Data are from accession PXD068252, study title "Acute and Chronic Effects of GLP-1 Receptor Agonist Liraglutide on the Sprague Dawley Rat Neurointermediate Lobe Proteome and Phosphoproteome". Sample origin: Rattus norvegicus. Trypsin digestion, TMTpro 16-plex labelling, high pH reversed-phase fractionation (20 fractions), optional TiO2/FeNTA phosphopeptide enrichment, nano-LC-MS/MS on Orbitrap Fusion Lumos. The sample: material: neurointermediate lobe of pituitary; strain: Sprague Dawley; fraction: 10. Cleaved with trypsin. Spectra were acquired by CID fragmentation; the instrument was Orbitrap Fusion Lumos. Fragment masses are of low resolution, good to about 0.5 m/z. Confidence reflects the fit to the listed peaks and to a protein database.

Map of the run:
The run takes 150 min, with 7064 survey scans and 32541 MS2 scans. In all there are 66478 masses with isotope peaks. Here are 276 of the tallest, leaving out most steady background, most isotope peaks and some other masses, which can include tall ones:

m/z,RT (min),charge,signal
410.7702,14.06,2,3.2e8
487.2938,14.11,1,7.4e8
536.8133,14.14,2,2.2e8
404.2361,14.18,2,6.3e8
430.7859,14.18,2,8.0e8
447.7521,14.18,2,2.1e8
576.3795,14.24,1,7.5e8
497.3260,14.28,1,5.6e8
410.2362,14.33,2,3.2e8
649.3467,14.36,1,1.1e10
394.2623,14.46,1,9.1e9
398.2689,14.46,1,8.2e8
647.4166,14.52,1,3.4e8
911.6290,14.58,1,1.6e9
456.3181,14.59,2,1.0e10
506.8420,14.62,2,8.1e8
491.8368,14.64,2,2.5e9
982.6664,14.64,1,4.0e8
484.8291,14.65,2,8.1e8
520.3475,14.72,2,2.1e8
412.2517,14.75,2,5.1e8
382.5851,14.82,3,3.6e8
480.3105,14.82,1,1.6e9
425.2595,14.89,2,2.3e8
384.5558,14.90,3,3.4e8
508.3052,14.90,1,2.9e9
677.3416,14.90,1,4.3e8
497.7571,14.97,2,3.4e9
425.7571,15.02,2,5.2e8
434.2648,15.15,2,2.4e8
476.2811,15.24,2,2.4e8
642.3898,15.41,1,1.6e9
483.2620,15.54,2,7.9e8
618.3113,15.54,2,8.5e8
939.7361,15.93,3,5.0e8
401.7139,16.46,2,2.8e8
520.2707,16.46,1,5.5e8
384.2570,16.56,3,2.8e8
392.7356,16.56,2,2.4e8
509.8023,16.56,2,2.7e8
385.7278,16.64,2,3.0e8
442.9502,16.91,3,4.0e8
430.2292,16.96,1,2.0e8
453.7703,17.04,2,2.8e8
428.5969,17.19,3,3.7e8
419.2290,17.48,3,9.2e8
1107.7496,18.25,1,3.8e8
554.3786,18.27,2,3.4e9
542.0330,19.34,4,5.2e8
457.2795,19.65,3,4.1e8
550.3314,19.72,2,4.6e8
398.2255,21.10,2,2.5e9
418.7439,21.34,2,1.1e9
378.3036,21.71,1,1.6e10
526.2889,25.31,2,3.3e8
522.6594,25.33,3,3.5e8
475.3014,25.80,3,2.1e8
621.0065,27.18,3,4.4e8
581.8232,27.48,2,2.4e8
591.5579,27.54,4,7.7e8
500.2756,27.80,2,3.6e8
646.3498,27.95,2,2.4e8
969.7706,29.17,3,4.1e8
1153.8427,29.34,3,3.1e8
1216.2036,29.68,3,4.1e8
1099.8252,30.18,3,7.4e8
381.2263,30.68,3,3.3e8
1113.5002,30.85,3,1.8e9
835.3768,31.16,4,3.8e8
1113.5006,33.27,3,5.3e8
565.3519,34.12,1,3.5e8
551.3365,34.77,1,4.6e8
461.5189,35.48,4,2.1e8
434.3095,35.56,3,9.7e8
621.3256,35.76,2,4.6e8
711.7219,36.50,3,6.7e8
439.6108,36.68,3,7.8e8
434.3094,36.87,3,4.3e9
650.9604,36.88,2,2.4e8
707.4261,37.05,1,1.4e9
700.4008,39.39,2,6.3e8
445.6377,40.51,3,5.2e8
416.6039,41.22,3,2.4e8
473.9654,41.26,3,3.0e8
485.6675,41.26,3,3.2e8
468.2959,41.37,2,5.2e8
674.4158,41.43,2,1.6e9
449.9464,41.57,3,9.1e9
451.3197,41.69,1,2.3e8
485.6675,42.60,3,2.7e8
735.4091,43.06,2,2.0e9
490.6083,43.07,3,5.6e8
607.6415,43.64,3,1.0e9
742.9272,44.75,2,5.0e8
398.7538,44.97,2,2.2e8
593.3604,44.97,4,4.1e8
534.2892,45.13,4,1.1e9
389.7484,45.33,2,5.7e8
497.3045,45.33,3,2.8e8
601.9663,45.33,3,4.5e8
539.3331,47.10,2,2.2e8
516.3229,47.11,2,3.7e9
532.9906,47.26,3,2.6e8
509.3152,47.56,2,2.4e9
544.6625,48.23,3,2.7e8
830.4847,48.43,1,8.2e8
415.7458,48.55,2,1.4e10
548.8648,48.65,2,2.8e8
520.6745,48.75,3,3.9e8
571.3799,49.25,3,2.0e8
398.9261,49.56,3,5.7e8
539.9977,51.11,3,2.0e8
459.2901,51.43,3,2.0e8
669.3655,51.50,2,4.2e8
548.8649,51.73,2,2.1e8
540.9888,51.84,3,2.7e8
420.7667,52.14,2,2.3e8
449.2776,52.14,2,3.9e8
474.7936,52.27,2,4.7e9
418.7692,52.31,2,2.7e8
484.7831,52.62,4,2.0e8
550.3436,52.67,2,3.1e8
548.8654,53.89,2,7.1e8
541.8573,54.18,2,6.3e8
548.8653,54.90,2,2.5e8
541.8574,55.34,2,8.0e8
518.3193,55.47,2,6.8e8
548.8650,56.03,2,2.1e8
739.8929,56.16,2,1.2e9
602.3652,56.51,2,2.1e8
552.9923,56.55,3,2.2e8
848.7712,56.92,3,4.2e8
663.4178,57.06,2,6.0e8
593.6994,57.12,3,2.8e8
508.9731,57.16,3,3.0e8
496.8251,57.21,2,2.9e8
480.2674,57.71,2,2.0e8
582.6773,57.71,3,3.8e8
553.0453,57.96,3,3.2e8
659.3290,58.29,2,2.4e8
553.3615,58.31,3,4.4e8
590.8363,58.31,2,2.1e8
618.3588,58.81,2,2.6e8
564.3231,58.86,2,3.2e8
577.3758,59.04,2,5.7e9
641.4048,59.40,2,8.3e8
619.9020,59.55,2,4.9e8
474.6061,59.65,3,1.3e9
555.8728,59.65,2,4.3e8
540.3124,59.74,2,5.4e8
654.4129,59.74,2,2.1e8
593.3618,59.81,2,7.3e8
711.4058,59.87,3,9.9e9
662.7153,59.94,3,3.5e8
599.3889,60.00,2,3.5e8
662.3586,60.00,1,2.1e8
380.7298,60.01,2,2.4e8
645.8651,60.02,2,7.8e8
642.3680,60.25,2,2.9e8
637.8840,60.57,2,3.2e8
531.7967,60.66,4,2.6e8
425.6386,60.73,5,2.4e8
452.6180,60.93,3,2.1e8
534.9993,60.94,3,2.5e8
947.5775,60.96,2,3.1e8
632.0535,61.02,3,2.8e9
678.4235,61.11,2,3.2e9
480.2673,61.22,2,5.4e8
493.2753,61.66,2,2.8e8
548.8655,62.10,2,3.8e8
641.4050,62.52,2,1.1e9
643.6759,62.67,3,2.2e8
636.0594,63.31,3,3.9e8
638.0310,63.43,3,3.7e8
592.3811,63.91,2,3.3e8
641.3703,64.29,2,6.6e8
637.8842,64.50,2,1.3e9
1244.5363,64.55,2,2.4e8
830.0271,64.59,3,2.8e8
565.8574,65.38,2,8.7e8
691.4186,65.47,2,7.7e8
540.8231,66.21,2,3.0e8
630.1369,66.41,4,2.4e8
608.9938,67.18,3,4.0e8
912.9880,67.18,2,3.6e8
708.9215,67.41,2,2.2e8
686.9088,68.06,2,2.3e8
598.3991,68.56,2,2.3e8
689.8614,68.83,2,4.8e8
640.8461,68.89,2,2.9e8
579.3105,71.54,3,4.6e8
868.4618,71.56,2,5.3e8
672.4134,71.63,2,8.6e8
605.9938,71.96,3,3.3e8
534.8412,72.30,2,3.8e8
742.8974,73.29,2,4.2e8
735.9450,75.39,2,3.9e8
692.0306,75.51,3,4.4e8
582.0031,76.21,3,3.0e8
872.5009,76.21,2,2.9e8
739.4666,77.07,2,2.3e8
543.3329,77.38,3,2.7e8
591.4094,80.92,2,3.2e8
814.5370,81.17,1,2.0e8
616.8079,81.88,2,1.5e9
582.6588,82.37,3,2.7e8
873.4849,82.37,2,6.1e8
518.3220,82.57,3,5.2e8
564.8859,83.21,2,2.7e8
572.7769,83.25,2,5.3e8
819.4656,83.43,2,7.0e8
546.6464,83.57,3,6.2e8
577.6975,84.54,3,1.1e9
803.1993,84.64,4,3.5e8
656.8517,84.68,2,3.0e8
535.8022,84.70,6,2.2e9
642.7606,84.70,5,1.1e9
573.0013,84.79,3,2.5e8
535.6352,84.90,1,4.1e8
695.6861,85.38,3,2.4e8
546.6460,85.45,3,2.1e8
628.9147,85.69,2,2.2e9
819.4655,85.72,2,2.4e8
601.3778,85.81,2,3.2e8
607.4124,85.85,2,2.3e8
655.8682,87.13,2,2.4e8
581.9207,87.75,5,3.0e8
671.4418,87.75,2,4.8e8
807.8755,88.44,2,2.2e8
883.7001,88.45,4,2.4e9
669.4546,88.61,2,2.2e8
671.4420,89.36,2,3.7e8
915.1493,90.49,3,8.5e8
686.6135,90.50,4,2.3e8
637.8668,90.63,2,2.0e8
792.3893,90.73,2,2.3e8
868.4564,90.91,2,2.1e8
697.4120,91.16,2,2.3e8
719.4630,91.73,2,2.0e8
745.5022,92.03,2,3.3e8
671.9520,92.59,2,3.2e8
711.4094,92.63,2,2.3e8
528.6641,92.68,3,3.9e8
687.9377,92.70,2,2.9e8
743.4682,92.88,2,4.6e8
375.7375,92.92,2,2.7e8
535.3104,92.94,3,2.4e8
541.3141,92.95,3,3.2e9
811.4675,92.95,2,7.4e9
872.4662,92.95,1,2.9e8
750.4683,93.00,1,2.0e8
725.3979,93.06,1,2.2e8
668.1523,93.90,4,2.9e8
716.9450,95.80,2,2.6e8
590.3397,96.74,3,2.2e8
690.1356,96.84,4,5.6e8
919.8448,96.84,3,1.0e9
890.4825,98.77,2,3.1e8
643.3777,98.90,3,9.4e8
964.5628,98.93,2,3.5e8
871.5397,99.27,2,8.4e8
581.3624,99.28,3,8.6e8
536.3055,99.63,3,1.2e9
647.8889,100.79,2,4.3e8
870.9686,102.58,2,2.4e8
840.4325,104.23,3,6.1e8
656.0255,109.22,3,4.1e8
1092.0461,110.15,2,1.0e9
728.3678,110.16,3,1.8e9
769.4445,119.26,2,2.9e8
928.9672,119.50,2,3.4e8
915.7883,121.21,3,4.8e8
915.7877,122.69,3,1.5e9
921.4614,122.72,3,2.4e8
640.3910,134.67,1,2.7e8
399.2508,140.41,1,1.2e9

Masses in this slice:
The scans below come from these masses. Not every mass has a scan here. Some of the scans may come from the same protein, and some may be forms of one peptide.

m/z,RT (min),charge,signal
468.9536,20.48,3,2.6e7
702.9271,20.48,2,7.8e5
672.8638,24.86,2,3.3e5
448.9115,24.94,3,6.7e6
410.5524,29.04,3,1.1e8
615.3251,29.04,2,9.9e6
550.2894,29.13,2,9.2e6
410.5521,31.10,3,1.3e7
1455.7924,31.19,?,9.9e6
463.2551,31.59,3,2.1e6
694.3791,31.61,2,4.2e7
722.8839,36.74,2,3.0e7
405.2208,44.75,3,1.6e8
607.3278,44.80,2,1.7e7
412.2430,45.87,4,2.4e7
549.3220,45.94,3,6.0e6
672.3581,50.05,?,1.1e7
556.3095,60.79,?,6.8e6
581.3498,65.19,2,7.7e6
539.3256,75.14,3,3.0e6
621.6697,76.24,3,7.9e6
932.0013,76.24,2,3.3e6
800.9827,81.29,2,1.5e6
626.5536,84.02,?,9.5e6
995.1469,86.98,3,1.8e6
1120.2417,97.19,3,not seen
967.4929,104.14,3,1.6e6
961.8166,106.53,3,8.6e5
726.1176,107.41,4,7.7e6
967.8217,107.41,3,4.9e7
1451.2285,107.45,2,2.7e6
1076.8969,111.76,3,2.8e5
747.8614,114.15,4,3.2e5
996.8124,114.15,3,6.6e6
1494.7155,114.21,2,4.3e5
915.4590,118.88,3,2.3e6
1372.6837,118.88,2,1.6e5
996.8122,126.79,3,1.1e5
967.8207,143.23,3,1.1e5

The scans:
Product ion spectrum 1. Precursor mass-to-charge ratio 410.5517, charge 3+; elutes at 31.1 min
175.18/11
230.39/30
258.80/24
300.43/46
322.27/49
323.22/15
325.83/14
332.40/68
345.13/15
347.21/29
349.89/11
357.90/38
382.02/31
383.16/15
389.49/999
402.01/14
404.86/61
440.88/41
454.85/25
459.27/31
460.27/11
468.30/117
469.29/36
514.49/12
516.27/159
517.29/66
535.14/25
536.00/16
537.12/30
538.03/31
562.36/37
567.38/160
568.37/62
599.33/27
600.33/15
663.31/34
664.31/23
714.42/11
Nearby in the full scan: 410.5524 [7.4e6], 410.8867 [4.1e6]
Interpreted peaks: 322.27: y(2) +FR, 459.27: y(3) +H, 516.27: y(4) +G, 258.80: y(4) 2+, 663.31: y(5) +M[Oxidation], 332.40: y(5) 2+, 468.30: b(1) +[TMTpro]-Y, 567.38: b(2) +V, 714.42: b(3) +M[Oxidation], 454.85: b(5) 2+ +GH, 460.27: y(3) M+1, 469.29: b(1) M+1, 517.29: y(4) M+1, 568.37: b(2) M+1
Match: [TMTpro]-YVM[Oxidation]GHFR
Probability correct: 99%

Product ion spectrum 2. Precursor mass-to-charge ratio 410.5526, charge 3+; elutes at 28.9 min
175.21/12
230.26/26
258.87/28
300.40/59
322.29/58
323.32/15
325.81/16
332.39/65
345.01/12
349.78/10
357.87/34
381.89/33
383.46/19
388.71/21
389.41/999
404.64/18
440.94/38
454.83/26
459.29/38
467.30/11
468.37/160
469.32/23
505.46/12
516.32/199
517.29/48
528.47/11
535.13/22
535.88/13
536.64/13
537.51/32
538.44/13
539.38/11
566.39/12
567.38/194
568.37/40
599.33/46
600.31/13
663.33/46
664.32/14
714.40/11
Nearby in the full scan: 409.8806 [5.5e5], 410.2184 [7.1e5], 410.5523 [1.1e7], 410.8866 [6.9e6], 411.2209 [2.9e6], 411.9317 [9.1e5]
The same precursor as scan 1, but 2 min earlier. Recurring here: that scan's b(2), b(5) 2+, y(2), y(3), y(4), y(4) 2+, y(5) and y(5) 2+.
Interpreted peaks: 322.29: y(2) +FR, 459.29: y(3) +H, 230.26: y(3) 2+, 516.32: y(4) +G, 258.87: y(4) 2+, 663.33: y(5) +M[Oxidation], 332.39: y(5) 2+, 381.89: y(6) 2+ +V, 468.37: b(1) +[TMTpro]-Y, 567.38: b(2) +V, 454.83: b(5) 2+ +M[Oxidation]GH, 469.32: b(1) M+1, 517.29: y(4) M+1, 568.37: b(2) M+1, 664.32: y(5) M+1
Match: [TMTpro]-YVM[Oxidation]GHFR
Probability correct: 99%

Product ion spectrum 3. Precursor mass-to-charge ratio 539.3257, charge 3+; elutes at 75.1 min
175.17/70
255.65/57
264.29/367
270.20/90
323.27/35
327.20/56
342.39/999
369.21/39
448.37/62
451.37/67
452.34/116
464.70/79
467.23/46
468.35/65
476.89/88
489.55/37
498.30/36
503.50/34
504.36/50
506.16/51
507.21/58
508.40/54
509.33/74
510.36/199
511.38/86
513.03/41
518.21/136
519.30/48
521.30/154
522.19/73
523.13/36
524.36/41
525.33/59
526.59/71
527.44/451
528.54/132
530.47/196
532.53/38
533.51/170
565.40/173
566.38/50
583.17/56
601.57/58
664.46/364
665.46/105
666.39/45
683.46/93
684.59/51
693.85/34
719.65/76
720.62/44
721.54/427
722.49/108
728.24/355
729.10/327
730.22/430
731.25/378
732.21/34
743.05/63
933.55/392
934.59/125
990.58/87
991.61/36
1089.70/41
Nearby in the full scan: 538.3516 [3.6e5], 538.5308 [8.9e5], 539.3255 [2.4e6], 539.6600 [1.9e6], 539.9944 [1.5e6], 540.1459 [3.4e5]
Interpreted peaks: 175.17: y(1) +R, 527.44: y(4) +PVR, 264.29: y(4) 2+, 683.46: y(6) +GV, 342.39: y(6) 2+, 448.37: y(8) 2+ +PD, 476.89: y(9) 2+ +G, 452.34: b(1) +[TMTpro]-F, 565.40: b(2) +L, 664.46: b(3) +V, 933.55: b(6) +GPD, 990.58: b(7) +G, 1089.70: b(8) +V, 509.33: y(4)-H2O, 510.36: y(4)-NH3, 721.54: b(11) 2+ or b(4), 533.51: precursor-H2O 3+, 511.38: y(4)-NH3 M+1, 528.54: y(4) M+1, 566.38: b(2) M+1, 665.46: b(3) M+1, 684.59: y(6) M+1, 934.59: b(6) M+1, 991.61: b(7) M+1
Match: [TMTpro]-FLVGPDGVPVRR
Probability correct: 99%

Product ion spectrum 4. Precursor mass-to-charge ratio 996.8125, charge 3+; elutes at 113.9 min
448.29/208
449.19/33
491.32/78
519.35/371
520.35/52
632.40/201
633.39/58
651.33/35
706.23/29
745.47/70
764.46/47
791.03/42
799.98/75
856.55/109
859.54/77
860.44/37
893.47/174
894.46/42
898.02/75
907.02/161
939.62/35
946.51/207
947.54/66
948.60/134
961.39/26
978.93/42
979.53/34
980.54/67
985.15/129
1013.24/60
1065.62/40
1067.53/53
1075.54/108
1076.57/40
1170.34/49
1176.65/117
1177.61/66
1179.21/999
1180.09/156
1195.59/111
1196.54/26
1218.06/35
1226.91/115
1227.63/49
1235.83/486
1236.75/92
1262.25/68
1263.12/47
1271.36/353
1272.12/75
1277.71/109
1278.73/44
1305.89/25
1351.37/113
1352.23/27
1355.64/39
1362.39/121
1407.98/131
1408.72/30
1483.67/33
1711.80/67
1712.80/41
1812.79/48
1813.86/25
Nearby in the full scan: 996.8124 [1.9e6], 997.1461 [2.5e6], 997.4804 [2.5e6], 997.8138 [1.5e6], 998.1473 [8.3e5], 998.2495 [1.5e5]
Interpreted peaks: 448.29: y(3) +C[Carbamidomethyl]IR, 519.35: y(4) +A, 632.40: y(5) +L, 745.47: y(6) +L, 859.54: y(7) +N, 946.51: y(8) +S, 1075.54: y(9) +E, 1176.65: y(10) +T, 1277.71: y(11) +T, 491.32: b(1) +[TMTpro]-W, 651.33: b(2) +C[Carbamidomethyl], 764.46: b(3) +L, 893.47: b(4) +E, 980.54: b(5) +S, 1067.53: b(6) +S, 1195.59: b(7) +Q, 1355.64: b(8) +C[Carbamidomethyl], 1483.67: b(9) +Q, 1711.80: b(11) +DL, 856.55: b(11) 2+, 1812.79: b(12) +T, 907.02: b(12) 2+, 1065.62: b(15) 2+ +TES, 1179.21: b(17) 2+ +NL, 1235.83: b(18) 2+ +L, 1271.36: b(19) 2+ +A, 1351.37: b(20) 2+ +C[Carbamidomethyl], 1407.98: b(21) 2+ +I, 948.60: b(13)-H2O 2+, 1226.91: b(18)-H2O 2+, 1262.25: b(19)-H2O 2+, 449.19: y(3) M+1, 520.35: y(4) M+1, 860.44: y(7) M+1, 894.46: b(4) M+1, 947.54: y(8) M+1, 1076.57: y(9) M+1, 1196.54: b(7) M+1, 1278.73: y(11) M+1, 1712.80: b(11) M+1, 1813.86: b(12) M+1
Match: [TMTpro]-WC[Carbamidomethyl]LESSQC[Carbamidomethyl]QDLTTESNLLAC[Carbamidomethyl]IR
Probability correct: 99%

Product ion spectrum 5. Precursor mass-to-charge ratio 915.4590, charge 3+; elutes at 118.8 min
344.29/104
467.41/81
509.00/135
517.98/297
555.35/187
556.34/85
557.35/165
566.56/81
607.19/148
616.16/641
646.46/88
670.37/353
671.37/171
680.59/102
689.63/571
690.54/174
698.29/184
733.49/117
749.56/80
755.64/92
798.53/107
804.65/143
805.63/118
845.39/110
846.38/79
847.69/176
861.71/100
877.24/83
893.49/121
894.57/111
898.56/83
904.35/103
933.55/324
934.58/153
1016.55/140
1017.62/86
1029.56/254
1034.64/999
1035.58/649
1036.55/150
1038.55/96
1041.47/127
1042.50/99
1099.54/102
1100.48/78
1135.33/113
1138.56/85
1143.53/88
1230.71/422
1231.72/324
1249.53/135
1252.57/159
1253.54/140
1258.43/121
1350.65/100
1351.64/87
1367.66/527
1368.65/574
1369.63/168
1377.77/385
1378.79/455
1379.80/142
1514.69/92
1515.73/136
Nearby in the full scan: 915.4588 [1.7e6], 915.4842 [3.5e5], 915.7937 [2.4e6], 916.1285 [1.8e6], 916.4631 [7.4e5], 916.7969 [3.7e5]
Interpreted peaks: 670.37: y(6), 1042.50: y(9) +DEQ, 1099.54: y(10) +G, 1367.66: y(13) +PGN, 1514.69: y(14) +F, 646.46: b(3) +[TMTpro]-LDL, 733.49: b(4) +S, 804.65: b(5) +A, 933.55: b(6) +E, 1034.64: b(7) +T, 517.98: b(7) 2+, 1230.71: b(9) +PV, 1377.77: b(10) +F, 689.63: b(10) 2+, 1258.43: b(21) 2+, 555.35: y(5)-H2O, 1252.57: y(12)-H2O, 1350.65: y(13)-NH3, 1016.55: b(7)-H2O, 798.53: y(7) or y(15)-H2O 2+, 556.34: y(5)-H2O M+1, 671.37: y(6) M+1, 934.58: b(6) M+1, 1017.62: b(7)-H2O M+1, 1035.58: b(7) M+1, 1100.48: y(10) M+1, 1231.72: b(9) M+1, 1253.54: y(12)-H2O M+1, 1351.64: y(13)-NH3 M+1
Match: [TMTpro]-LDLSAETPVFPGNGDEQPLTENP
Probability correct: 99%

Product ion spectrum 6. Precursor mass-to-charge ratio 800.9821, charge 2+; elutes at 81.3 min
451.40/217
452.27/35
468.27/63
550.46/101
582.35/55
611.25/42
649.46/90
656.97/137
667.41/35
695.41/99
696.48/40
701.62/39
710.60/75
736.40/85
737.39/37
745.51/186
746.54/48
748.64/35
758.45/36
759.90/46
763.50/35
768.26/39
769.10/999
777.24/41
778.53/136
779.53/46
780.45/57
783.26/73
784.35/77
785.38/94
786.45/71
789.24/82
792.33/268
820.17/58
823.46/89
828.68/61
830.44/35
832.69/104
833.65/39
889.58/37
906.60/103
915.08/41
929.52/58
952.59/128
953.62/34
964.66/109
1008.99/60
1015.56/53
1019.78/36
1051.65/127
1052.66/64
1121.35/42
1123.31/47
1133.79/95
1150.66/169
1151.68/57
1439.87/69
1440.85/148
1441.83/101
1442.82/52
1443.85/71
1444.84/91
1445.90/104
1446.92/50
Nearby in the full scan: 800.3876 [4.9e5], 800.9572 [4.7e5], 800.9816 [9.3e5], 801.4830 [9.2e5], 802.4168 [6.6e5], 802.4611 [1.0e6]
Interpreted peaks: 451.40: y(1) +K[TMTpro], 550.46: y(2) +V, 649.46: y(3) +V, 778.53: y(4) +E, 906.60: y(5) +Q, 1019.78: y(6) +L, 1133.79: y(7) +N, 468.27: b(1) +[TMTpro]-Y, 582.35: b(2) +N, 695.41: b(3) +L, 823.46: b(4) +Q, 952.59: b(5) +E, 1051.65: b(6) +V, 1150.66: b(7) +V, 889.58: y(5)-NH3, 667.41: a(3), 792.33: precursor-H2O 2+, 452.27: y(1) M+1, 696.48: b(3) M+1, 779.53: y(4) M+1, 953.62: b(5) M+1, 1052.66: b(6) M+1, 1151.68: b(7) M+1
Match: [TMTpro]-YNLQEVVK[TMTpro]
Probability correct: 99%

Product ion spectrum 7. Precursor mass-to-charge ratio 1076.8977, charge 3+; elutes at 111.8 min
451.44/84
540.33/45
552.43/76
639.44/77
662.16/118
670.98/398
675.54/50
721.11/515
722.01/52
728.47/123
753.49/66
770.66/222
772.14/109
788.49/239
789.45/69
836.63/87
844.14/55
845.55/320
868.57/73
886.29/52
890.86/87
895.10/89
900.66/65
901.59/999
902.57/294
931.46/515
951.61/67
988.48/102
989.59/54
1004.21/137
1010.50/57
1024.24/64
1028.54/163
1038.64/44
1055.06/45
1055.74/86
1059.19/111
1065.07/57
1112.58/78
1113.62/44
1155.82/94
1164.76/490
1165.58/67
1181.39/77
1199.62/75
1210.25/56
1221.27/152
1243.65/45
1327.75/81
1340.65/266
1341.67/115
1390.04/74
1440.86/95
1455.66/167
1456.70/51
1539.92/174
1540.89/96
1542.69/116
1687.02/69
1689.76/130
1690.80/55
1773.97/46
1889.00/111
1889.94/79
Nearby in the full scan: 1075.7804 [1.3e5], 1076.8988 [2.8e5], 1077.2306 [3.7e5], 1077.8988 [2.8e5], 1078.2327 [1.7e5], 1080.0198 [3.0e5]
Interpreted peaks: 552.43: y(2) +TK[TMTpro], 753.49: y(4) +SN, 868.57: y(5) +D, 1028.54: y(6) +C[Carbamidomethyl], 1243.65: y(8) +SQ, 1340.65: y(9) +P, 670.98: y(9) 2+, 1455.66: y(10) +D, 728.47: y(10) 2+, 1542.69: y(11) +S, 772.14: y(11) 2+, 1689.76: y(12) +F, 845.55: y(12) 2+, 895.10: y(13) 2+ +V, 951.61: y(14) 2+ +L, 1059.19: y(16) 2+ +SQ, 1164.76: y(18) 2+ +PN, 1221.27: y(19) 2+ +L, 675.54: b(3) +[TMTpro]-LEQ, 788.49: b(4) +I, 901.59: b(5) +L, 1112.58: b(7) +PN, 1199.62: b(8) +S, 1327.75: b(9) +Q, 1440.86: b(10) +L, 721.11: b(10) 2+, 1539.92: b(11) +V, 770.66: b(11) 2+, 1687.02: b(12) +F, 844.14: b(12) 2+, 1773.97: b(13) +S, 1889.00: b(14) +D, 1181.39: b(18) 2+, 1010.50: y(6)-H2O, 836.63: y(12)-H2O 2+, 451.44: y(1) or b(5) 2+, 789.45: b(4) M+1, 902.57: b(5) M+1, 1113.62: b(7) M+1, 1456.70: y(10) M+1, 1540.89: b(11) M+1, 1690.80: y(12) M+1, 1889.94: b(14) M+1
Match: [TMTpro]-LEQILPNSQLVFSDPSQC[Carbamidomethyl]DSNTK[TMTpro]
Probability correct: 99%

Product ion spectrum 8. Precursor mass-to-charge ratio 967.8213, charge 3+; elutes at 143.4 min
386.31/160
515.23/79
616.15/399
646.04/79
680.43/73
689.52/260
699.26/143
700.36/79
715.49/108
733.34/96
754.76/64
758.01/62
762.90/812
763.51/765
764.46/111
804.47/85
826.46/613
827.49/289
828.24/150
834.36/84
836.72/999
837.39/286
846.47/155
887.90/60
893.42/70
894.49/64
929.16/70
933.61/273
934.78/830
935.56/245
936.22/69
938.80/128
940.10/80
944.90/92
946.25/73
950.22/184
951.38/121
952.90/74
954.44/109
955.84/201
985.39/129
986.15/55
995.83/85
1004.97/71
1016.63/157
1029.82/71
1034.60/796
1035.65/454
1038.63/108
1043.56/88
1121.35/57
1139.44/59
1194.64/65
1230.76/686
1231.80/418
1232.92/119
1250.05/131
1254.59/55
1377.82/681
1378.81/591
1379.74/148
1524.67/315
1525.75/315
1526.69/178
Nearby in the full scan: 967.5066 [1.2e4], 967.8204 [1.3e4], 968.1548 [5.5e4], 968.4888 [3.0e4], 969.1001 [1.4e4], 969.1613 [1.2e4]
Against scan 5, the neutral mass is about 157.09 Da heavier. Shared peaks include that scan's b(4), b(5), b(6), b(7), b(9), b(10) and b(10) 2+. Shifted by that mass: scan 5's y(13) to 1524.67 (y(14) here).
Interpreted peaks: 386.31: y(3) +NPR, 515.23: y(4) +E, 826.46: y(7) +PLT, 954.44: y(8) +Q, 1524.67: y(14), 762.90: y(14) 2+, 836.72: y(15) 2+ +F, 934.78: y(17) 2+ +PV, 985.39: y(18) 2+ +T, 733.34: b(4), 804.47: b(5) +A, 933.61: b(6) +E, 1034.60: b(7) +T, 1230.76: b(9) +PV, 1377.82: b(10) +F, 689.52: b(10) 2+, 1038.63: b(17) 2+, 715.49: b(4)-H2O, 1016.63: b(7)-H2O, 827.49: y(7) M+1, 1035.65: b(7) M+1, 1231.80: b(9) M+1, 1378.81: b(10) M+1, 1525.75: y(14) M+1
Match: [TMTpro]-LDLSAETPVFPGN[Deamidated]GDEQPLTENPR
Probability correct: 95%

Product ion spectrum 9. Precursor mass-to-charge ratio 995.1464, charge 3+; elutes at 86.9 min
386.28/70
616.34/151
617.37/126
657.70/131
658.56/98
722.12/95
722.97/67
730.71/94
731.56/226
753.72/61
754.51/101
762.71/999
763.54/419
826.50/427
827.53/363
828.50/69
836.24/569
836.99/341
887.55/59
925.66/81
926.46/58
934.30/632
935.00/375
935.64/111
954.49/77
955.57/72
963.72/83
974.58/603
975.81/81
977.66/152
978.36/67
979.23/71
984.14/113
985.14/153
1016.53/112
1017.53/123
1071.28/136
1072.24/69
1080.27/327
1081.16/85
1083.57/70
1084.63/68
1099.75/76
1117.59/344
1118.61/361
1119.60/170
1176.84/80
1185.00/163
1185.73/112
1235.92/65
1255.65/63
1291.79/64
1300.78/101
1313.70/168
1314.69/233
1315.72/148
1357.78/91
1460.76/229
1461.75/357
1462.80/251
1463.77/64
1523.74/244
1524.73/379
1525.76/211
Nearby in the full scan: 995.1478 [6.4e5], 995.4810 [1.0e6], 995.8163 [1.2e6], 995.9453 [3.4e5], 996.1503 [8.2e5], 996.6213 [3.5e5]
Compared with scan 8, this peptide measures about 81.98 Da heavier. Shared peaks include that scan's y(3), y(7), y(8), y(14) 2+, y(15) 2+ and y(17) 2+. Shifted by that mass, divided by the ion's charge: scan 8's b(10) 2+ to 730.71 (b(13) 2+ here).
Interpreted peaks: 386.28: y(3) +NPR, 826.50: y(7), 954.49: y(8) +Q, 1083.57: y(9) +E, 1255.65: y(11) +GD, 1523.74: y(14) +PGN, 762.71: y(14) 2+, 836.24: y(15) 2+ +F, 934.30: y(17) 2+ +PV, 887.55: b(8), 1016.53: b(9) +E, 1117.59: b(10) +T, 1313.70: b(12) +PV, 657.70: b(12) 2+, 1460.76: b(13) +F, 730.71: b(13) 2+, 722.12: b(13)-H2O 2+, 616.34: y(5) or b(5), 1185.00: y(22) 2+ or b(22) 2+
Match: AC[Carbamidomethyl]RLDLSAETPVFPGNGDEQPLTENPR
Probability correct: 99%

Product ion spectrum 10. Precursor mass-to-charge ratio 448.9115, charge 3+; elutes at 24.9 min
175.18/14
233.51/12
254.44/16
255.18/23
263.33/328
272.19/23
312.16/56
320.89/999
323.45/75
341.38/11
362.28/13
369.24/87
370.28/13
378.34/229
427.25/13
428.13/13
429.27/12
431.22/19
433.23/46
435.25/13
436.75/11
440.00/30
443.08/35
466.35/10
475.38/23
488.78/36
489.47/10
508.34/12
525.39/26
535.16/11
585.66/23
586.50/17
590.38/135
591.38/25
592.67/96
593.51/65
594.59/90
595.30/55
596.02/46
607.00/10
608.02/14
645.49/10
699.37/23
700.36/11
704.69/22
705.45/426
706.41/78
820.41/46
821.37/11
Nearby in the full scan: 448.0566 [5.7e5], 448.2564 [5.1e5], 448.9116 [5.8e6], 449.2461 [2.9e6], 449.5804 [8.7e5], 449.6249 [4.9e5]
Interpreted peaks: 272.19: y(2) +PR, 369.24: y(3) +P, 525.39: y(4) +R, 263.33: y(4) 2+, 320.89: y(5) 2+ +D, 378.34: y(6) 2+ +D, 475.38: b(2) +[TMTpro]-GL, 590.38: b(3) +D, 705.45: b(4) +D, 820.41: b(5) +D, 488.78: b(6) 2+ +R, 255.18: y(2)-NH3, 370.28: y(3) M+1, 591.38: b(3) M+1, 706.41: b(4) M+1, 821.37: b(5) M+1
Match: [TMTpro]-GLDDDRPPR
Probability correct: 99%

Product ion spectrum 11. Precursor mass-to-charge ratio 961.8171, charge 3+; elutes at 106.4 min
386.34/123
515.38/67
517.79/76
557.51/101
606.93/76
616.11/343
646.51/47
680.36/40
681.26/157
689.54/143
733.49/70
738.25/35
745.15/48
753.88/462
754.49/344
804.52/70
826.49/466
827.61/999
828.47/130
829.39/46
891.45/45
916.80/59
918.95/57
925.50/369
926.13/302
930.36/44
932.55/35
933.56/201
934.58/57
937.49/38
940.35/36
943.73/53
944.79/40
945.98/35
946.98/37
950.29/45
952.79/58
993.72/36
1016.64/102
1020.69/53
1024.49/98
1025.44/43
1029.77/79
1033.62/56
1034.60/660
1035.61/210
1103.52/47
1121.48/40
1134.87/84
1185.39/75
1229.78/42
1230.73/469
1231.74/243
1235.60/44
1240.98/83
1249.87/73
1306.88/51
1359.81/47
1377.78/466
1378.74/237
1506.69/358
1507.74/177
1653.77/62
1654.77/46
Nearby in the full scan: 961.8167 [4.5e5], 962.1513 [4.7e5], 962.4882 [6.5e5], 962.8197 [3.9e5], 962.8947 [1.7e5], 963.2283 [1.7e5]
Relative to scan 8, this peptide measures about 18.01 Da lighter. The peaks in common include that scan's b(5), b(6), b(7), b(9), b(10), b(10) 2+, y(3) and y(7). Moved by the same mass, divided by the ion's charge: that scan's b(17) 2+ to 1029.77, y(14) to 1506.69, y(14) 2+ to 753.88, y(15) 2+ to 827.61, y(17) 2+ to 925.50.
Interpreted peaks: 386.34: y(3) +NPR, 826.49: y(7), 937.49: y(8) +Q[Ammonia-loss], 1506.69: y(14), 753.88: y(14) 2+, 1653.77: y(15) +F, 827.61: y(15) 2+, 925.50: y(17) 2+ +PV, 646.51: b(3) +[TMTpro]-LDL, 733.49: b(4) +S, 804.52: b(5) +A, 933.56: b(6) +E, 1034.60: b(7) +T, 1230.73: b(9) +PV, 1377.78: b(10) +F, 689.54: b(10) 2+, 1029.77: b(17) 2+, 1134.87: b(19) 2+ +PL, 1249.87: b(21) 2+ +TE, 1306.88: b(22) 2+ +N, 1016.64: b(7)-H2O, 1359.81: b(10)-H2O, 1020.69: b(17)-H2O 2+, 1240.98: b(21)-H2O 2+, 616.11: b(9) 2+ or y(5), 934.58: b(6) M+1, 1035.61: b(7) M+1, 1231.74: b(9) M+1, 1378.74: b(10) M+1, 1507.74: y(14) M+1, 1654.77: y(15) M+1
Match: [TMTpro]-LDLSAETPVFPGNGDEQ[Ammonia-loss]PLTENPR
Probability correct: 55%
Competing matches: [TMTpro]-LDLSAETPVFPGN[Ammonia-loss]GDEQPLTENPR [15%]
The peaks do not settle the modification site.

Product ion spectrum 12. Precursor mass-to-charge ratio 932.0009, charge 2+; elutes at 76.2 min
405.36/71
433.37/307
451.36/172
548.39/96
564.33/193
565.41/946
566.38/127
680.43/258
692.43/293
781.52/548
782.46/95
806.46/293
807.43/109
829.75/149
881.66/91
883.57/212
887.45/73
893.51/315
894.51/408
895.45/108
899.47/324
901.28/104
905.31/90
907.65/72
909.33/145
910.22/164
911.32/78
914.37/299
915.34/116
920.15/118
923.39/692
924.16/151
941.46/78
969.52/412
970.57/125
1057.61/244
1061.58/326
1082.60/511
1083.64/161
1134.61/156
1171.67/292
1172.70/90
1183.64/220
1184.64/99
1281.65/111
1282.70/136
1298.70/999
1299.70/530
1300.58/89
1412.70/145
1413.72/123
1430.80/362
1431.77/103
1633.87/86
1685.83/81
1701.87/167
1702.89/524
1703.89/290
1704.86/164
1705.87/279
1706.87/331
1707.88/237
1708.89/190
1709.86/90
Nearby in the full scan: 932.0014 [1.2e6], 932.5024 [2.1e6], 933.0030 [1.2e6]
Interpreted peaks: 451.36: y(1) +K[TMTpro], 565.41: y(2) +N, 680.43: y(3) +D, 781.52: y(4) +T, 894.51: y(5) +L, 1057.61: y(6) +Y, 1171.67: y(7) +N, 1299.70: y(8) +Q, 1430.80: y(9) +M, 564.33: b(2) +[TMTpro]-QM, 692.43: b(3) +Q, 806.46: b(4) +N, 969.52: b(5) +Y, 1082.60: b(6) +L, 1183.64: b(7) +T, 1298.70: b(8) +D, 1412.70: b(9) +N, 548.39: y(2)-NH3, 1282.70: y(8)-NH3, 1281.65: b(8)-NH3, 405.36: a(1), 941.46: a(5), 433.37: b(1) or y(1)-H2O, 923.39: precursor-H2O 2+, 566.38: y(2) M+1, 782.46: y(4) M+1, 807.43: b(4) M+1, 895.45: y(5) M+1, 970.57: b(5) M+1, 1083.64: b(6) M+1, 1172.70: y(7) M+1, 1184.64: b(7) M+1, 1300.58: y(8) M+1, 1431.77: y(9) M+1
Match: [TMTpro]-QMQNYLTDNK[TMTpro]
Probability correct: 99%

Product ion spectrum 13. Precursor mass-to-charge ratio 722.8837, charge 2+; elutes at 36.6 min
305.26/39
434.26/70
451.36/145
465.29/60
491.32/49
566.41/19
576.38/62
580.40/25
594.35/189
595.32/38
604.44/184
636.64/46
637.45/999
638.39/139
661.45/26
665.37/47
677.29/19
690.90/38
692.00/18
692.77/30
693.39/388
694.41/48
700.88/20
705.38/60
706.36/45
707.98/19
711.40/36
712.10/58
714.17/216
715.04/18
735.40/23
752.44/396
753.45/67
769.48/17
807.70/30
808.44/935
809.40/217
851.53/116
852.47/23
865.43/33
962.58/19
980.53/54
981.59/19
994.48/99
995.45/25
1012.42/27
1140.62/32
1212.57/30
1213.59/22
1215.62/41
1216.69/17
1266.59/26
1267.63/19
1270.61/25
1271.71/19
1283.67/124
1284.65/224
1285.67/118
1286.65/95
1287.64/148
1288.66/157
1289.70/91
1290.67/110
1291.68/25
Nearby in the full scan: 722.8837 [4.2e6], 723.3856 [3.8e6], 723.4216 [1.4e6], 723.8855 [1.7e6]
Interpreted peaks: 451.36: y(1) +K[TMTpro], 580.40: y(2) +E, 637.45: y(3) +G, 752.44: y(4) +N[Deamidated], 851.53: y(5) +V, 980.53: y(6) +E, 465.29: b(1) +[TMTpro]-C[Carbamidomethyl], 594.35: b(2) +E, 693.39: b(3) +V, 808.44: b(4) +N[Deamidated], 865.43: b(5) +G, 994.48: b(6) +E, 434.26: y(1)-NH3, 735.40: y(4)-NH3, 962.58: y(6)-H2O, 576.38: b(2)-H2O, 665.37: a(3), 714.17: precursor-H2O 2+, 595.32: b(2) M+1, 638.39: y(3) M+1, 694.41: b(3) M+1, 753.45: y(4) M+1, 809.40: b(4) M+1, 852.47: y(5) M+1, 981.59: y(6) M+1, 995.45: b(6) M+1
Match: [TMTpro]-C[Carbamidomethyl]EVN[Deamidated]GEK[TMTpro]
Probability correct: 99%

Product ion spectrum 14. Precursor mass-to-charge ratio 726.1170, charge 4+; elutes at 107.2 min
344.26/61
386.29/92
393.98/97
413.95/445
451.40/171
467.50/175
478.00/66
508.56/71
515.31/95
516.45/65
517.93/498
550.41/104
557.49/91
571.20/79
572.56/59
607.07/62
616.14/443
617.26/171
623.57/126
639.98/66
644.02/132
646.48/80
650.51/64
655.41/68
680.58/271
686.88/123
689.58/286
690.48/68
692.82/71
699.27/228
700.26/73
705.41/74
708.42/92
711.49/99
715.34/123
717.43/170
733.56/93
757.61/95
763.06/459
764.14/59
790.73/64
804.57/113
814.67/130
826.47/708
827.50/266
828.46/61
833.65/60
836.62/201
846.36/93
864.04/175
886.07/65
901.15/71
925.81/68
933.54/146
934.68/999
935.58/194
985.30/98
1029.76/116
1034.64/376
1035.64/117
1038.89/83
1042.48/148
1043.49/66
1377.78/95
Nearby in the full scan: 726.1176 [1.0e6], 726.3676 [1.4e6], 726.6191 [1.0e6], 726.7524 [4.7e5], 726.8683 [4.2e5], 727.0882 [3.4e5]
Same neutral mass as scan 8, in a different charge state, but 36 min earlier. The peaks in common include that scan's b(17) 2+, y(3), y(4), y(7), y(14) 2+, y(15) 2+, y(17) 2+ and y(18) 2+.
Interpreted peaks: 386.29: y(3) +NPR, 515.31: y(4) +E, 616.14: y(5) +T, 826.47: y(7) +PL, 413.95: y(7) 2+, 478.00: y(8) 2+ +Q, 763.06: y(14) 2+, 836.62: y(15) 2+ +F, 886.07: y(16) 2+ +V, 934.68: y(17) 2+ +P, 985.30: y(18) 2+ +T, 646.48: b(3) +[TMTpro]-LDL, 733.56: b(4) +S, 804.57: b(5) +A, 933.54: b(6) +E, 467.50: b(6) 2+, 1034.64: b(7) +T, 517.93: b(7) 2+, 1377.78: b(10) +PVF, 689.58: b(10) 2+, 1038.89: b(17) 2+, 711.49: y(6)-H2O, 715.34: b(4)-H2O, 757.61: b(12)-H2O 2+, 901.15: b(15)-H2O 2+, 1029.76: b(17)-H2O 2+, 617.26: y(5) M+1, 827.50: y(7) M+1, 1035.64: b(7) M+1
Match: [TMTpro]-LDLSAETPVFPGN[Deamidated]GDEQPLTENPR
Probability correct: 85%

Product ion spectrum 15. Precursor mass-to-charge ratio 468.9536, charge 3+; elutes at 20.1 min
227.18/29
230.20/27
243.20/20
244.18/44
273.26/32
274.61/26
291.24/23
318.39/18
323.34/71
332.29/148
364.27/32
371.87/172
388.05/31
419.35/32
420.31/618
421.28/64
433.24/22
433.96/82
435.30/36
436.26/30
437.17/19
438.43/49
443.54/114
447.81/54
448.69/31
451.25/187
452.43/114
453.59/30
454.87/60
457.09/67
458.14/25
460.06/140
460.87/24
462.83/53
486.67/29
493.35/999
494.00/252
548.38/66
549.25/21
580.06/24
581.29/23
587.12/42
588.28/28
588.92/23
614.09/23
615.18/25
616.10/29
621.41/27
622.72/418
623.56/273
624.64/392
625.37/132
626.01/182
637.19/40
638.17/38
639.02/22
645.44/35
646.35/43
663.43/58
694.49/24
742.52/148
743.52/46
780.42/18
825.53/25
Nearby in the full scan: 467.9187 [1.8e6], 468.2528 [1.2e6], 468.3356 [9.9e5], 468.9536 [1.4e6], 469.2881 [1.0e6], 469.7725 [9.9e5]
Interpreted peaks: 451.25: y(1) +K[TMTpro], 548.38: y(2) +P, 742.52: y(4) +PP, 493.35: y(6) 2+ +SR, 420.31: b(1) +[TMTpro]-D, 663.43: b(3) +SR, 332.29: b(3) 2+, 646.35: b(3)-NH3, 371.87: y(4) 2+ or b(4)-H2O 2+, 421.28: b(1) M+1, 549.25: y(2) M+1, 743.52: y(4) M+1
Match: [TMTpro]-DSRPPPK[TMTpro]
Probability correct: 95%

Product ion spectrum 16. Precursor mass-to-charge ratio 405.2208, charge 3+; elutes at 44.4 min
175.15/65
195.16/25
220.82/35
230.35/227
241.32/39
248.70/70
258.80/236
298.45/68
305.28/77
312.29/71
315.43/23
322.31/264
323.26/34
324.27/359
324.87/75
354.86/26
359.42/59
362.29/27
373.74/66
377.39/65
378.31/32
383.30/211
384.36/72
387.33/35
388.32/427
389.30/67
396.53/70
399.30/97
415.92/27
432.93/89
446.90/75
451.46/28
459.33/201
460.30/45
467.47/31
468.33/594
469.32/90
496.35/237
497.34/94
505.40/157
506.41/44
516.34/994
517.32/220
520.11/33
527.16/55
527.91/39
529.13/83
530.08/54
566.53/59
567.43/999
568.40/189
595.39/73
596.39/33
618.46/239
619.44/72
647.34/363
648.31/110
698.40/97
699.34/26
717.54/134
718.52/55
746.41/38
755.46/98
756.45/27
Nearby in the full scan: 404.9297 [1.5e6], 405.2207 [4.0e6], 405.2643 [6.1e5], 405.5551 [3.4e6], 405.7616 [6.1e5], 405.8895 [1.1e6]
Against scan 1, the neutral mass is about 15.99 Da lighter. Shared peaks include scan 1's b(1), b(2), y(2), y(3), y(4) and y(4) 2+. Moved by the same mass, divided by the ion's charge: scan 1's b(3) to 698.40, b(5) 2+ to 446.90, y(5) to 647.34, y(5) 2+ to 324.27.
Interpreted peaks: 175.15: y(1) +R, 322.31: y(2) +F, 459.33: y(3) +H, 230.35: y(3) 2+, 516.34: y(4) +G, 258.80: y(4) 2+, 647.34: y(5) +M, 324.27: y(5) 2+, 746.41: y(6) +V, 373.74: y(6) 2+, 468.33: b(1) +[TMTpro]-Y, 567.43: b(2) +V, 698.40: b(3) +M, 755.46: b(4) +G, 446.90: b(5) 2+ +H, 399.30: precursor-H2O 3+, 460.30: y(3) M+1, 469.32: b(1) M+1, 517.32: y(4) M+1, 568.40: b(2) M+1, 648.31: y(5) M+1, 699.34: b(3) M+1, 756.45: b(4) M+1
Match: [TMTpro]-YVMGHFR
Probability correct: 99%

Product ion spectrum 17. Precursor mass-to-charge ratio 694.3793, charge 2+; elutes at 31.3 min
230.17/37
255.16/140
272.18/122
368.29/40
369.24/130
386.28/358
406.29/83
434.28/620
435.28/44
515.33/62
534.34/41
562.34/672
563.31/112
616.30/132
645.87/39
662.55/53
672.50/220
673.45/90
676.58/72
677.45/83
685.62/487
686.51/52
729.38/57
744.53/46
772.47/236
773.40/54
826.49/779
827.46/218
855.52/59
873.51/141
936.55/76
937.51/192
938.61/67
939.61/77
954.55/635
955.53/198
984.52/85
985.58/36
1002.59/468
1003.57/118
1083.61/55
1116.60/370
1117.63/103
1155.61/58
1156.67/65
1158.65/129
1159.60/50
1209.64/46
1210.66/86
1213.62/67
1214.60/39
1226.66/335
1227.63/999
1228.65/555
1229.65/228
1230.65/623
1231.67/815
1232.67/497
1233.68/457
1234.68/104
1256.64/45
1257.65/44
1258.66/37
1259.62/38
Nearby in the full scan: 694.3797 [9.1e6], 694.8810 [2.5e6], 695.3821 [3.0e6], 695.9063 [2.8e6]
Relative to scan 9, the neutral mass is about 1595.67 Da lighter. The peaks in common include that scan's y(3), y(7) and y(8).
Interpreted peaks: 272.18: y(2) +PR, 386.28: y(3) +N, 515.33: y(4) +E, 616.30: y(5) +T, 729.38: y(6) +L, 826.49: y(7) +P, 954.55: y(8) +Q, 434.28: b(1) +[TMTpro]-E, 562.34: b(2) +Q, 772.47: b(4) +PL, 873.51: b(5) +T, 1002.59: b(6) +E, 1116.60: b(7) +N, 1213.62: b(8) +P, 255.16: y(2)-NH3, 368.29: y(3)-H2O, 369.24: y(3)-NH3, 936.55: y(8)-H2O, 937.51: y(8)-NH3, 855.52: b(5)-H2O, 984.52: b(6)-H2O, 406.29: a(1), 534.34: a(2), 744.53: a(4), 685.62: precursor-H2O 2+, 435.28: b(1) M+1, 563.31: b(2) M+1, 773.40: b(4) M+1, 827.46: y(7) M+1, 938.61: y(8)-NH3 M+1, 955.53: y(8) M+1, 1003.57: b(6) M+1, 1117.63: b(7) M+1, 1214.60: b(8) M+1
Match: [TMTpro]-EQPLTENPR
Probability correct: 99%

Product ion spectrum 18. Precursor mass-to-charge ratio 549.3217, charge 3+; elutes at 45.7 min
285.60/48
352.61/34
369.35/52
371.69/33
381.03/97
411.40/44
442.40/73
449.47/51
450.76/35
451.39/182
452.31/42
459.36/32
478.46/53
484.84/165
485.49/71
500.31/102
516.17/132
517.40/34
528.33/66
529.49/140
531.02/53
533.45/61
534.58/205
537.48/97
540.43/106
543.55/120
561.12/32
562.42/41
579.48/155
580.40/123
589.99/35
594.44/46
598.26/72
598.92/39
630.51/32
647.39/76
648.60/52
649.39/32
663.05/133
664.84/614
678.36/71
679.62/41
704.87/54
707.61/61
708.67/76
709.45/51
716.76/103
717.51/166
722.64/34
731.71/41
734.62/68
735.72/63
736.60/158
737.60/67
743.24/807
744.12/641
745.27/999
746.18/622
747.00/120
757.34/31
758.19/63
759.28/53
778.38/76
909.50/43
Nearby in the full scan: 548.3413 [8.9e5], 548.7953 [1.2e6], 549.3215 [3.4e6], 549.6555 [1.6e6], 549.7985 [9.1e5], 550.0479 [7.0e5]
Interpreted peaks: 516.17: y(4), 909.50: y(7) +YVM, 500.31: b(3) 2+ +[TMTpro]-K[TMTpro]YV, 663.05: b(6) 2+ +MGH, 736.60: b(7) 2+ +F, 543.55: precursor-H2O 3+
Match: [TMTpro]-K[TMTpro]YVMGHFR
Probability correct: 99%

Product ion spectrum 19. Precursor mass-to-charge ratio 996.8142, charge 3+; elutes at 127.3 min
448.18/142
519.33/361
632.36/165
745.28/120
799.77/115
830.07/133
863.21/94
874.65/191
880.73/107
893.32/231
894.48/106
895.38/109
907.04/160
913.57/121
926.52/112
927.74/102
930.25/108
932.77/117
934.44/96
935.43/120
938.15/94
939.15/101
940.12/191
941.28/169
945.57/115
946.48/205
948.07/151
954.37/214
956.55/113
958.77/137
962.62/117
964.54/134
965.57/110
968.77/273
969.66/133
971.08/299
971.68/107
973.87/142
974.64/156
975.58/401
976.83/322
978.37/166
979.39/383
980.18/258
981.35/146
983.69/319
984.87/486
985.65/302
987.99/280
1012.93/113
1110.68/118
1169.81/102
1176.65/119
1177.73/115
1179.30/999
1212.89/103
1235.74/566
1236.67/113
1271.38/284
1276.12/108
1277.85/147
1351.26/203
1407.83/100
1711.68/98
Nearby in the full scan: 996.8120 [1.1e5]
Same precursor as scan 4, but 13 min later. Shared peaks include scan 4's b(20) 2+, b(21) 2+, y(3), y(4), y(5), y(6), y(8) and y(10).
Interpreted peaks: 448.18: y(3) +C[Carbamidomethyl]IR, 519.33: y(4) +A, 632.36: y(5) +L, 745.28: y(6) +L, 946.48: y(8) +SN, 1176.65: y(10) +TE, 1169.81: y(20) 2+, 893.32: b(4), 1711.68: b(11), 907.04: b(12) 2+ +T, 1179.30: b(17) 2+, 1235.74: b(18) 2+ +L, 1271.38: b(19) 2+ +A, 1351.26: b(20) 2+ +C[Carbamidomethyl], 1407.83: b(21) 2+ +I, 1012.93: b(14)-H2O 2+, 894.48: b(4) M+1
Match: [TMTpro]-WC[Carbamidomethyl]LESSQC[Carbamidomethyl]QDLTTESNLLAC[Carbamidomethyl]IR
Probability correct: 90%

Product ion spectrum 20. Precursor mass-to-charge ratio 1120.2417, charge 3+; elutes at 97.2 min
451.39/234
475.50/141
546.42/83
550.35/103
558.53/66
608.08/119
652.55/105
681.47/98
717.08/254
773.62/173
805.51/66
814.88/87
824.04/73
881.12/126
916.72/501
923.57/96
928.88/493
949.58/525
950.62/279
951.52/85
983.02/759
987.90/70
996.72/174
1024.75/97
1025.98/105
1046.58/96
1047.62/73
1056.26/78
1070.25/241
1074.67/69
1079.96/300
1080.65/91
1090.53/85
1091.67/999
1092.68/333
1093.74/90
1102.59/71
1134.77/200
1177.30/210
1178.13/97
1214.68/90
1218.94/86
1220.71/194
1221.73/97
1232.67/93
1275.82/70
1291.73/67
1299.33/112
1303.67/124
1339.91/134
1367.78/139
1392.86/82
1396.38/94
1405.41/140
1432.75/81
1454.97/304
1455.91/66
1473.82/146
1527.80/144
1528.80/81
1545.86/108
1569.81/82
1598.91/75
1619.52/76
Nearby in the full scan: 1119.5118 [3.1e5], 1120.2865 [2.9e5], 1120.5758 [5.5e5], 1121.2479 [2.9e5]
Interpreted peaks: 451.39: y(1) +K[TMTpro], 550.35: y(2) +V, 681.47: y(3) +M, 923.57: y(5) +NQ, 1091.67: y(7) +PA, 546.42: y(7) 2+, 1220.71: y(8) +E, 1367.78: y(9) +F, 1527.80: y(10) +C[Carbamidomethyl], 1598.91: y(11) +A, 805.51: b(4), 1046.58: b(6) +QL, 1232.67: b(8) +SV, 1303.67: b(9) +A, 652.55: b(9) 2+, 1432.75: b(10) +E, 717.08: b(10) 2+, 1545.86: b(11) +I, 773.62: b(11) 2+, 824.04: b(12) 2+ +T, 881.12: b(13) 2+ +N, 916.72: b(14) 2+ +A, 996.72: b(15) 2+ +C[Carbamidomethyl], 1070.25: b(16) 2+ +F, 1134.77: b(17) 2+ +E, 1218.94: b(19) 2+ +PA, 1339.91: b(21) 2+ +NQ, 1405.41: b(22) 2+ +M, 1454.97: b(23) 2+ +V, 1074.67: y(7)-NH3, 1214.68: b(8)-H2O, 1396.38: b(22)-H2O 2+, 1047.62: b(6) M+1, 1092.68: y(7) M+1, 1221.73: y(8) M+1
Match: [TMTpro]-AYHEQLSVAEITNAC[Carbamidomethyl]FEPANQMVK[TMTpro]
Probability correct: 99%

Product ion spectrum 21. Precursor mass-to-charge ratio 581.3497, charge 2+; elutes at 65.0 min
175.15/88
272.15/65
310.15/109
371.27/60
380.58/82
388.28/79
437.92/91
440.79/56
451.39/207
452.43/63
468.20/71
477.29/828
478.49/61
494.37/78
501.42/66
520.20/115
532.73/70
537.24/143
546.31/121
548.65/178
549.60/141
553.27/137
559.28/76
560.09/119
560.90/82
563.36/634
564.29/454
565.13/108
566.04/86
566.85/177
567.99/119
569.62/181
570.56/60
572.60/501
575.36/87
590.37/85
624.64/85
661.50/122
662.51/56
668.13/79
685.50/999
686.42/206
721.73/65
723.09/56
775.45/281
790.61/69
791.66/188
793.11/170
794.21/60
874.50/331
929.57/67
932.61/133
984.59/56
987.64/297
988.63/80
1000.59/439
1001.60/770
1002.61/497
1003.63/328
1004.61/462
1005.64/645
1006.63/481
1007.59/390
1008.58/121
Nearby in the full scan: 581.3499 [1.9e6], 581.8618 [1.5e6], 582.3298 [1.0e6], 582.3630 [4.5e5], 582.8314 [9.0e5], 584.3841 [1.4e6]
Interpreted peaks: 175.15: y(1) +R, 388.28: y(3) +VN, 501.42: y(4) +L, 546.31: b(2) +[TMTpro]-LQ, 661.50: b(3) +D, 987.64: b(6) +LVN, 272.15: y(2)-NH3, 371.27: y(3)-NH3, 572.60: precursor-H2O 2+, 662.51: b(3) M+1, 988.63: b(6) M+1
Match: [TMTpro]-LQDLVNR
Probability correct: 45%
Competing matches: [TMTpro]-DGLALGVGR [15%]
More than one peptide fits the precursor and some of the fragments.

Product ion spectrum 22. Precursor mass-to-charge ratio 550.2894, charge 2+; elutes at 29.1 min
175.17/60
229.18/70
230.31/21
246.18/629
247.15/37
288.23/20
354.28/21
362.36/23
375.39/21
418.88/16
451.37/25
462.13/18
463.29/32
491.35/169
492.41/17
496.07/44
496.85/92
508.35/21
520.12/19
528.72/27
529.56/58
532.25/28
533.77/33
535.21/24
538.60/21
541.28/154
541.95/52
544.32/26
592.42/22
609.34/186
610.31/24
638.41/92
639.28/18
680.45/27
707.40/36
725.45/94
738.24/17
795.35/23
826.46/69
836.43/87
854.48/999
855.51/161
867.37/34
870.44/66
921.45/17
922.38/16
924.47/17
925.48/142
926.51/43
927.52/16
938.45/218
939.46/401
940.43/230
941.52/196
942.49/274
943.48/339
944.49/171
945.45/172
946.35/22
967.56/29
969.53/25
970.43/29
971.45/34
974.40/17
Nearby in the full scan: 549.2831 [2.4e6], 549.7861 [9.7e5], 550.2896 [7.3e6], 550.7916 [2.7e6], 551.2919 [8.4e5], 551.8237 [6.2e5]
Interpreted peaks: 175.17: y(1) +R, 246.18: y(2) +A, 375.39: y(3) +E, 609.34: y(5) +FS, 362.36: b(1) +[TMTpro]-G, 491.35: b(2) +E, 638.41: b(3) +F, 725.45: b(4) +S, 854.48: b(5) +E, 925.48: b(6) +A, 229.18: y(2)-NH3, 592.42: y(5)-NH3, 707.40: b(4)-H2O, 836.43: b(5)-H2O, 463.29: a(2), 826.46: a(5), 541.28: precursor-H2O 2+, 492.41: b(2) M+1, 639.28: b(3) M+1, 855.51: b(5) M+1, 926.51: b(6) M+1
Match: [TMTpro]-GEFSEAR
Probability correct: 99%

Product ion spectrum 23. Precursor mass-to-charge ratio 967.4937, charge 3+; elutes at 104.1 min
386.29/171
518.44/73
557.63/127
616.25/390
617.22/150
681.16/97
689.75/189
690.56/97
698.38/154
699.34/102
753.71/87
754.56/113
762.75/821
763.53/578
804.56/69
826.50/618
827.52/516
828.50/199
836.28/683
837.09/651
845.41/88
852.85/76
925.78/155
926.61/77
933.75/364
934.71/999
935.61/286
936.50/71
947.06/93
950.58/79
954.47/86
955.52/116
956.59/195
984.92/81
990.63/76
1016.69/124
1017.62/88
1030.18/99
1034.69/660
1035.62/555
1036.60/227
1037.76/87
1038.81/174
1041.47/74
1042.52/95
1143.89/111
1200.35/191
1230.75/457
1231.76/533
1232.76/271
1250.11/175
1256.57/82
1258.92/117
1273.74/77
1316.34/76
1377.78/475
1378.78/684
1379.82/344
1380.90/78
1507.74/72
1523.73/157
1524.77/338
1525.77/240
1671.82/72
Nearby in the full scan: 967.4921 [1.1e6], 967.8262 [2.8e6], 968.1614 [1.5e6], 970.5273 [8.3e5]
Against scan 14, the neutral mass is about 0.98 Da lighter. Recurring here: that scan's b(7), b(10), y(3), y(5), y(7), y(14) 2+, y(15) 2+ and y(18) 2+.
Interpreted peaks: 386.29: y(3) +NPR, 616.25: y(5) +TE, 826.50: y(7) +PL, 954.47: y(8) +Q, 1523.73: y(14), 762.75: y(14) 2+, 836.28: y(15) 2+ +F, 984.92: y(18) 2+ +TPV, 804.56: b(5), 1034.69: b(7) +ET, 1230.75: b(9) +PV, 1377.78: b(10) +F, 1016.69: b(7)-H2O, 933.75: b(6) or y(17) 2+, 617.22: y(5) M+1, 1017.62: b(7)-H2O M+1
Match: [TMTpro]-LDLSAETPVFPGNGDEQPLTENPR
Probability correct: 90%

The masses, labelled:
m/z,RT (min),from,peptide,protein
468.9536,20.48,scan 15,[TMTpro]-DSRPPPK[TMTpro],THUMP domain containing 1 (A0ABK0LET2)
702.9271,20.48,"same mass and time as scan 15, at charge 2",[TMTpro]-DSRPPPK[TMTpro],THUMP domain containing 1 (A0ABK0LET2)
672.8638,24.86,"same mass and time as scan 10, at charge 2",[TMTpro]-GLDDDRPPR,Eif3a
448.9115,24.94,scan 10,[TMTpro]-GLDDDRPPR,Eif3a
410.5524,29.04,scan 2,[TMTpro]-YVM[Oxidation]GHFR,Pomc
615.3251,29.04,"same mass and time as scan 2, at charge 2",[TMTpro]-YVM[Oxidation]GHFR,Pomc
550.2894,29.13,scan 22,[TMTpro]-GEFSEAR,Tuba1a (or a close relative)
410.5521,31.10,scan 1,[TMTpro]-YVM[Oxidation]GHFR,Pomc
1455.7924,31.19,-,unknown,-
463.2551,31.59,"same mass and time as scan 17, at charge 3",[TMTpro]-EQPLTENPR,Pomc
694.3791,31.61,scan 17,[TMTpro]-EQPLTENPR,Pomc
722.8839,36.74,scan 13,[TMTpro]-C[Carbamidomethyl]EVN[Deamidated]GEK[TMTpro],Gpx1
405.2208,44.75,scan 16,[TMTpro]-YVMGHFR,Pomc
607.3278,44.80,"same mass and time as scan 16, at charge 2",[TMTpro]-YVMGHFR,Pomc
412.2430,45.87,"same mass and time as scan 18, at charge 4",[TMTpro]-K[TMTpro]YVMGHFR,Pomc
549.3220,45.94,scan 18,[TMTpro]-K[TMTpro]YVMGHFR,Pomc
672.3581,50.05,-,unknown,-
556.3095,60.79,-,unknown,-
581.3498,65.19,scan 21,[TMTpro]-LQDLVNR (only a guess),-
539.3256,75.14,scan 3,[TMTpro]-FLVGPDGVPVRR,Gpx1
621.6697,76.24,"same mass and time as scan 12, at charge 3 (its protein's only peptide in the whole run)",[TMTpro]-QMQNYLTDNK[TMTpro],Cd63 (rests on one peptide)
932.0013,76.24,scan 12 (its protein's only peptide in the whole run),[TMTpro]-QMQNYLTDNK[TMTpro],Cd63 (rests on one peptide)
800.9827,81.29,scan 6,[TMTpro]-YNLQEVVK[TMTpro],THUMP domain containing 1 (A0ABK0LET2)
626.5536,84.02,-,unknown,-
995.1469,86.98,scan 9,AC[Carbamidomethyl]RLDLSAETPVFPGNGDEQPLTENPR,Pomc
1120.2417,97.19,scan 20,[TMTpro]-AYHEQLSVAEITNAC[Carbamidomethyl]FEPANQMVK[TMTpro],Tuba1a (or a close relative)
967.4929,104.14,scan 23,[TMTpro]-LDLSAETPVFPGNGDEQPLTENPR,Pomc
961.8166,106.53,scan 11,[TMTpro]-LDLSAETPVFPGNGDEQ[Ammonia-loss]PLTENPR (uncertain),"Pomc, if the peptide is right"
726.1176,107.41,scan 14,[TMTpro]-LDLSAETPVFPGN[Deamidated]GDEQPLTENPR,Pomc
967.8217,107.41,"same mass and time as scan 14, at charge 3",[TMTpro]-LDLSAETPVFPGN[Deamidated]GDEQPLTENPR,Pomc
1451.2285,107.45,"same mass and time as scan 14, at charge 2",[TMTpro]-LDLSAETPVFPGN[Deamidated]GDEQPLTENPR,Pomc
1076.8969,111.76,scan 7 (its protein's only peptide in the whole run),[TMTpro]-LEQILPNSQLVFSDPSQC[Carbamidomethyl]DSNTK[TMTpro],Fcho2 (rests on one peptide)
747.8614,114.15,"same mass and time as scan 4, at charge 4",[TMTpro]-WC[Carbamidomethyl]LESSQC[Carbamidomethyl]QDLTTESNLLAC[Carbamidomethyl]IR,Pomc
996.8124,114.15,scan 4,[TMTpro]-WC[Carbamidomethyl]LESSQC[Carbamidomethyl]QDLTTESNLLAC[Carbamidomethyl]IR,Pomc
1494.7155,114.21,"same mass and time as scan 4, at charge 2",[TMTpro]-WC[Carbamidomethyl]LESSQC[Carbamidomethyl]QDLTTESNLLAC[Carbamidomethyl]IR,Pomc
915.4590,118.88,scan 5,[TMTpro]-LDLSAETPVFPGNGDEQPLTENP,Pomc
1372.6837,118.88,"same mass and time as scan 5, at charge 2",[TMTpro]-LDLSAETPVFPGNGDEQPLTENP,Pomc
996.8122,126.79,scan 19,[TMTpro]-WC[Carbamidomethyl]LESSQC[Carbamidomethyl]QDLTTESNLLAC[Carbamidomethyl]IR,Pomc
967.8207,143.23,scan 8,[TMTpro]-LDLSAETPVFPGN[Deamidated]GDEQPLTENPR,Pomc

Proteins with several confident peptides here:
- Scans 1, 2, 4, 5, 8, 9, 14, 16, 17, 18, 19 and 23: 7 peptides of Pro-opiomelanocortin (Pomc, A6HAG4). These scans cover residues 58-114 of its 266 residues. Scan 11 may belong here too.
- Scans 3 and 13: 2 peptides of Glutathione peroxidase 1 (Gpx1, P04041). These scans cover residues 113-119 and 165-176 of its 201 residues.
- Scans 6 and 15: 2 peptides of THUMP domain containing 1 (AABR07005588.1, A0ABK0LET2). These scans cover residues 262-269 and 273-279 of its 354 residues.
- Scans 20 and 22: 2 peptides of Tubulin alpha-1A chain (Tuba1a, P68370). These scans cover residues 281-304 and 416-422 of its 451 residues. Each could also come from a close relative.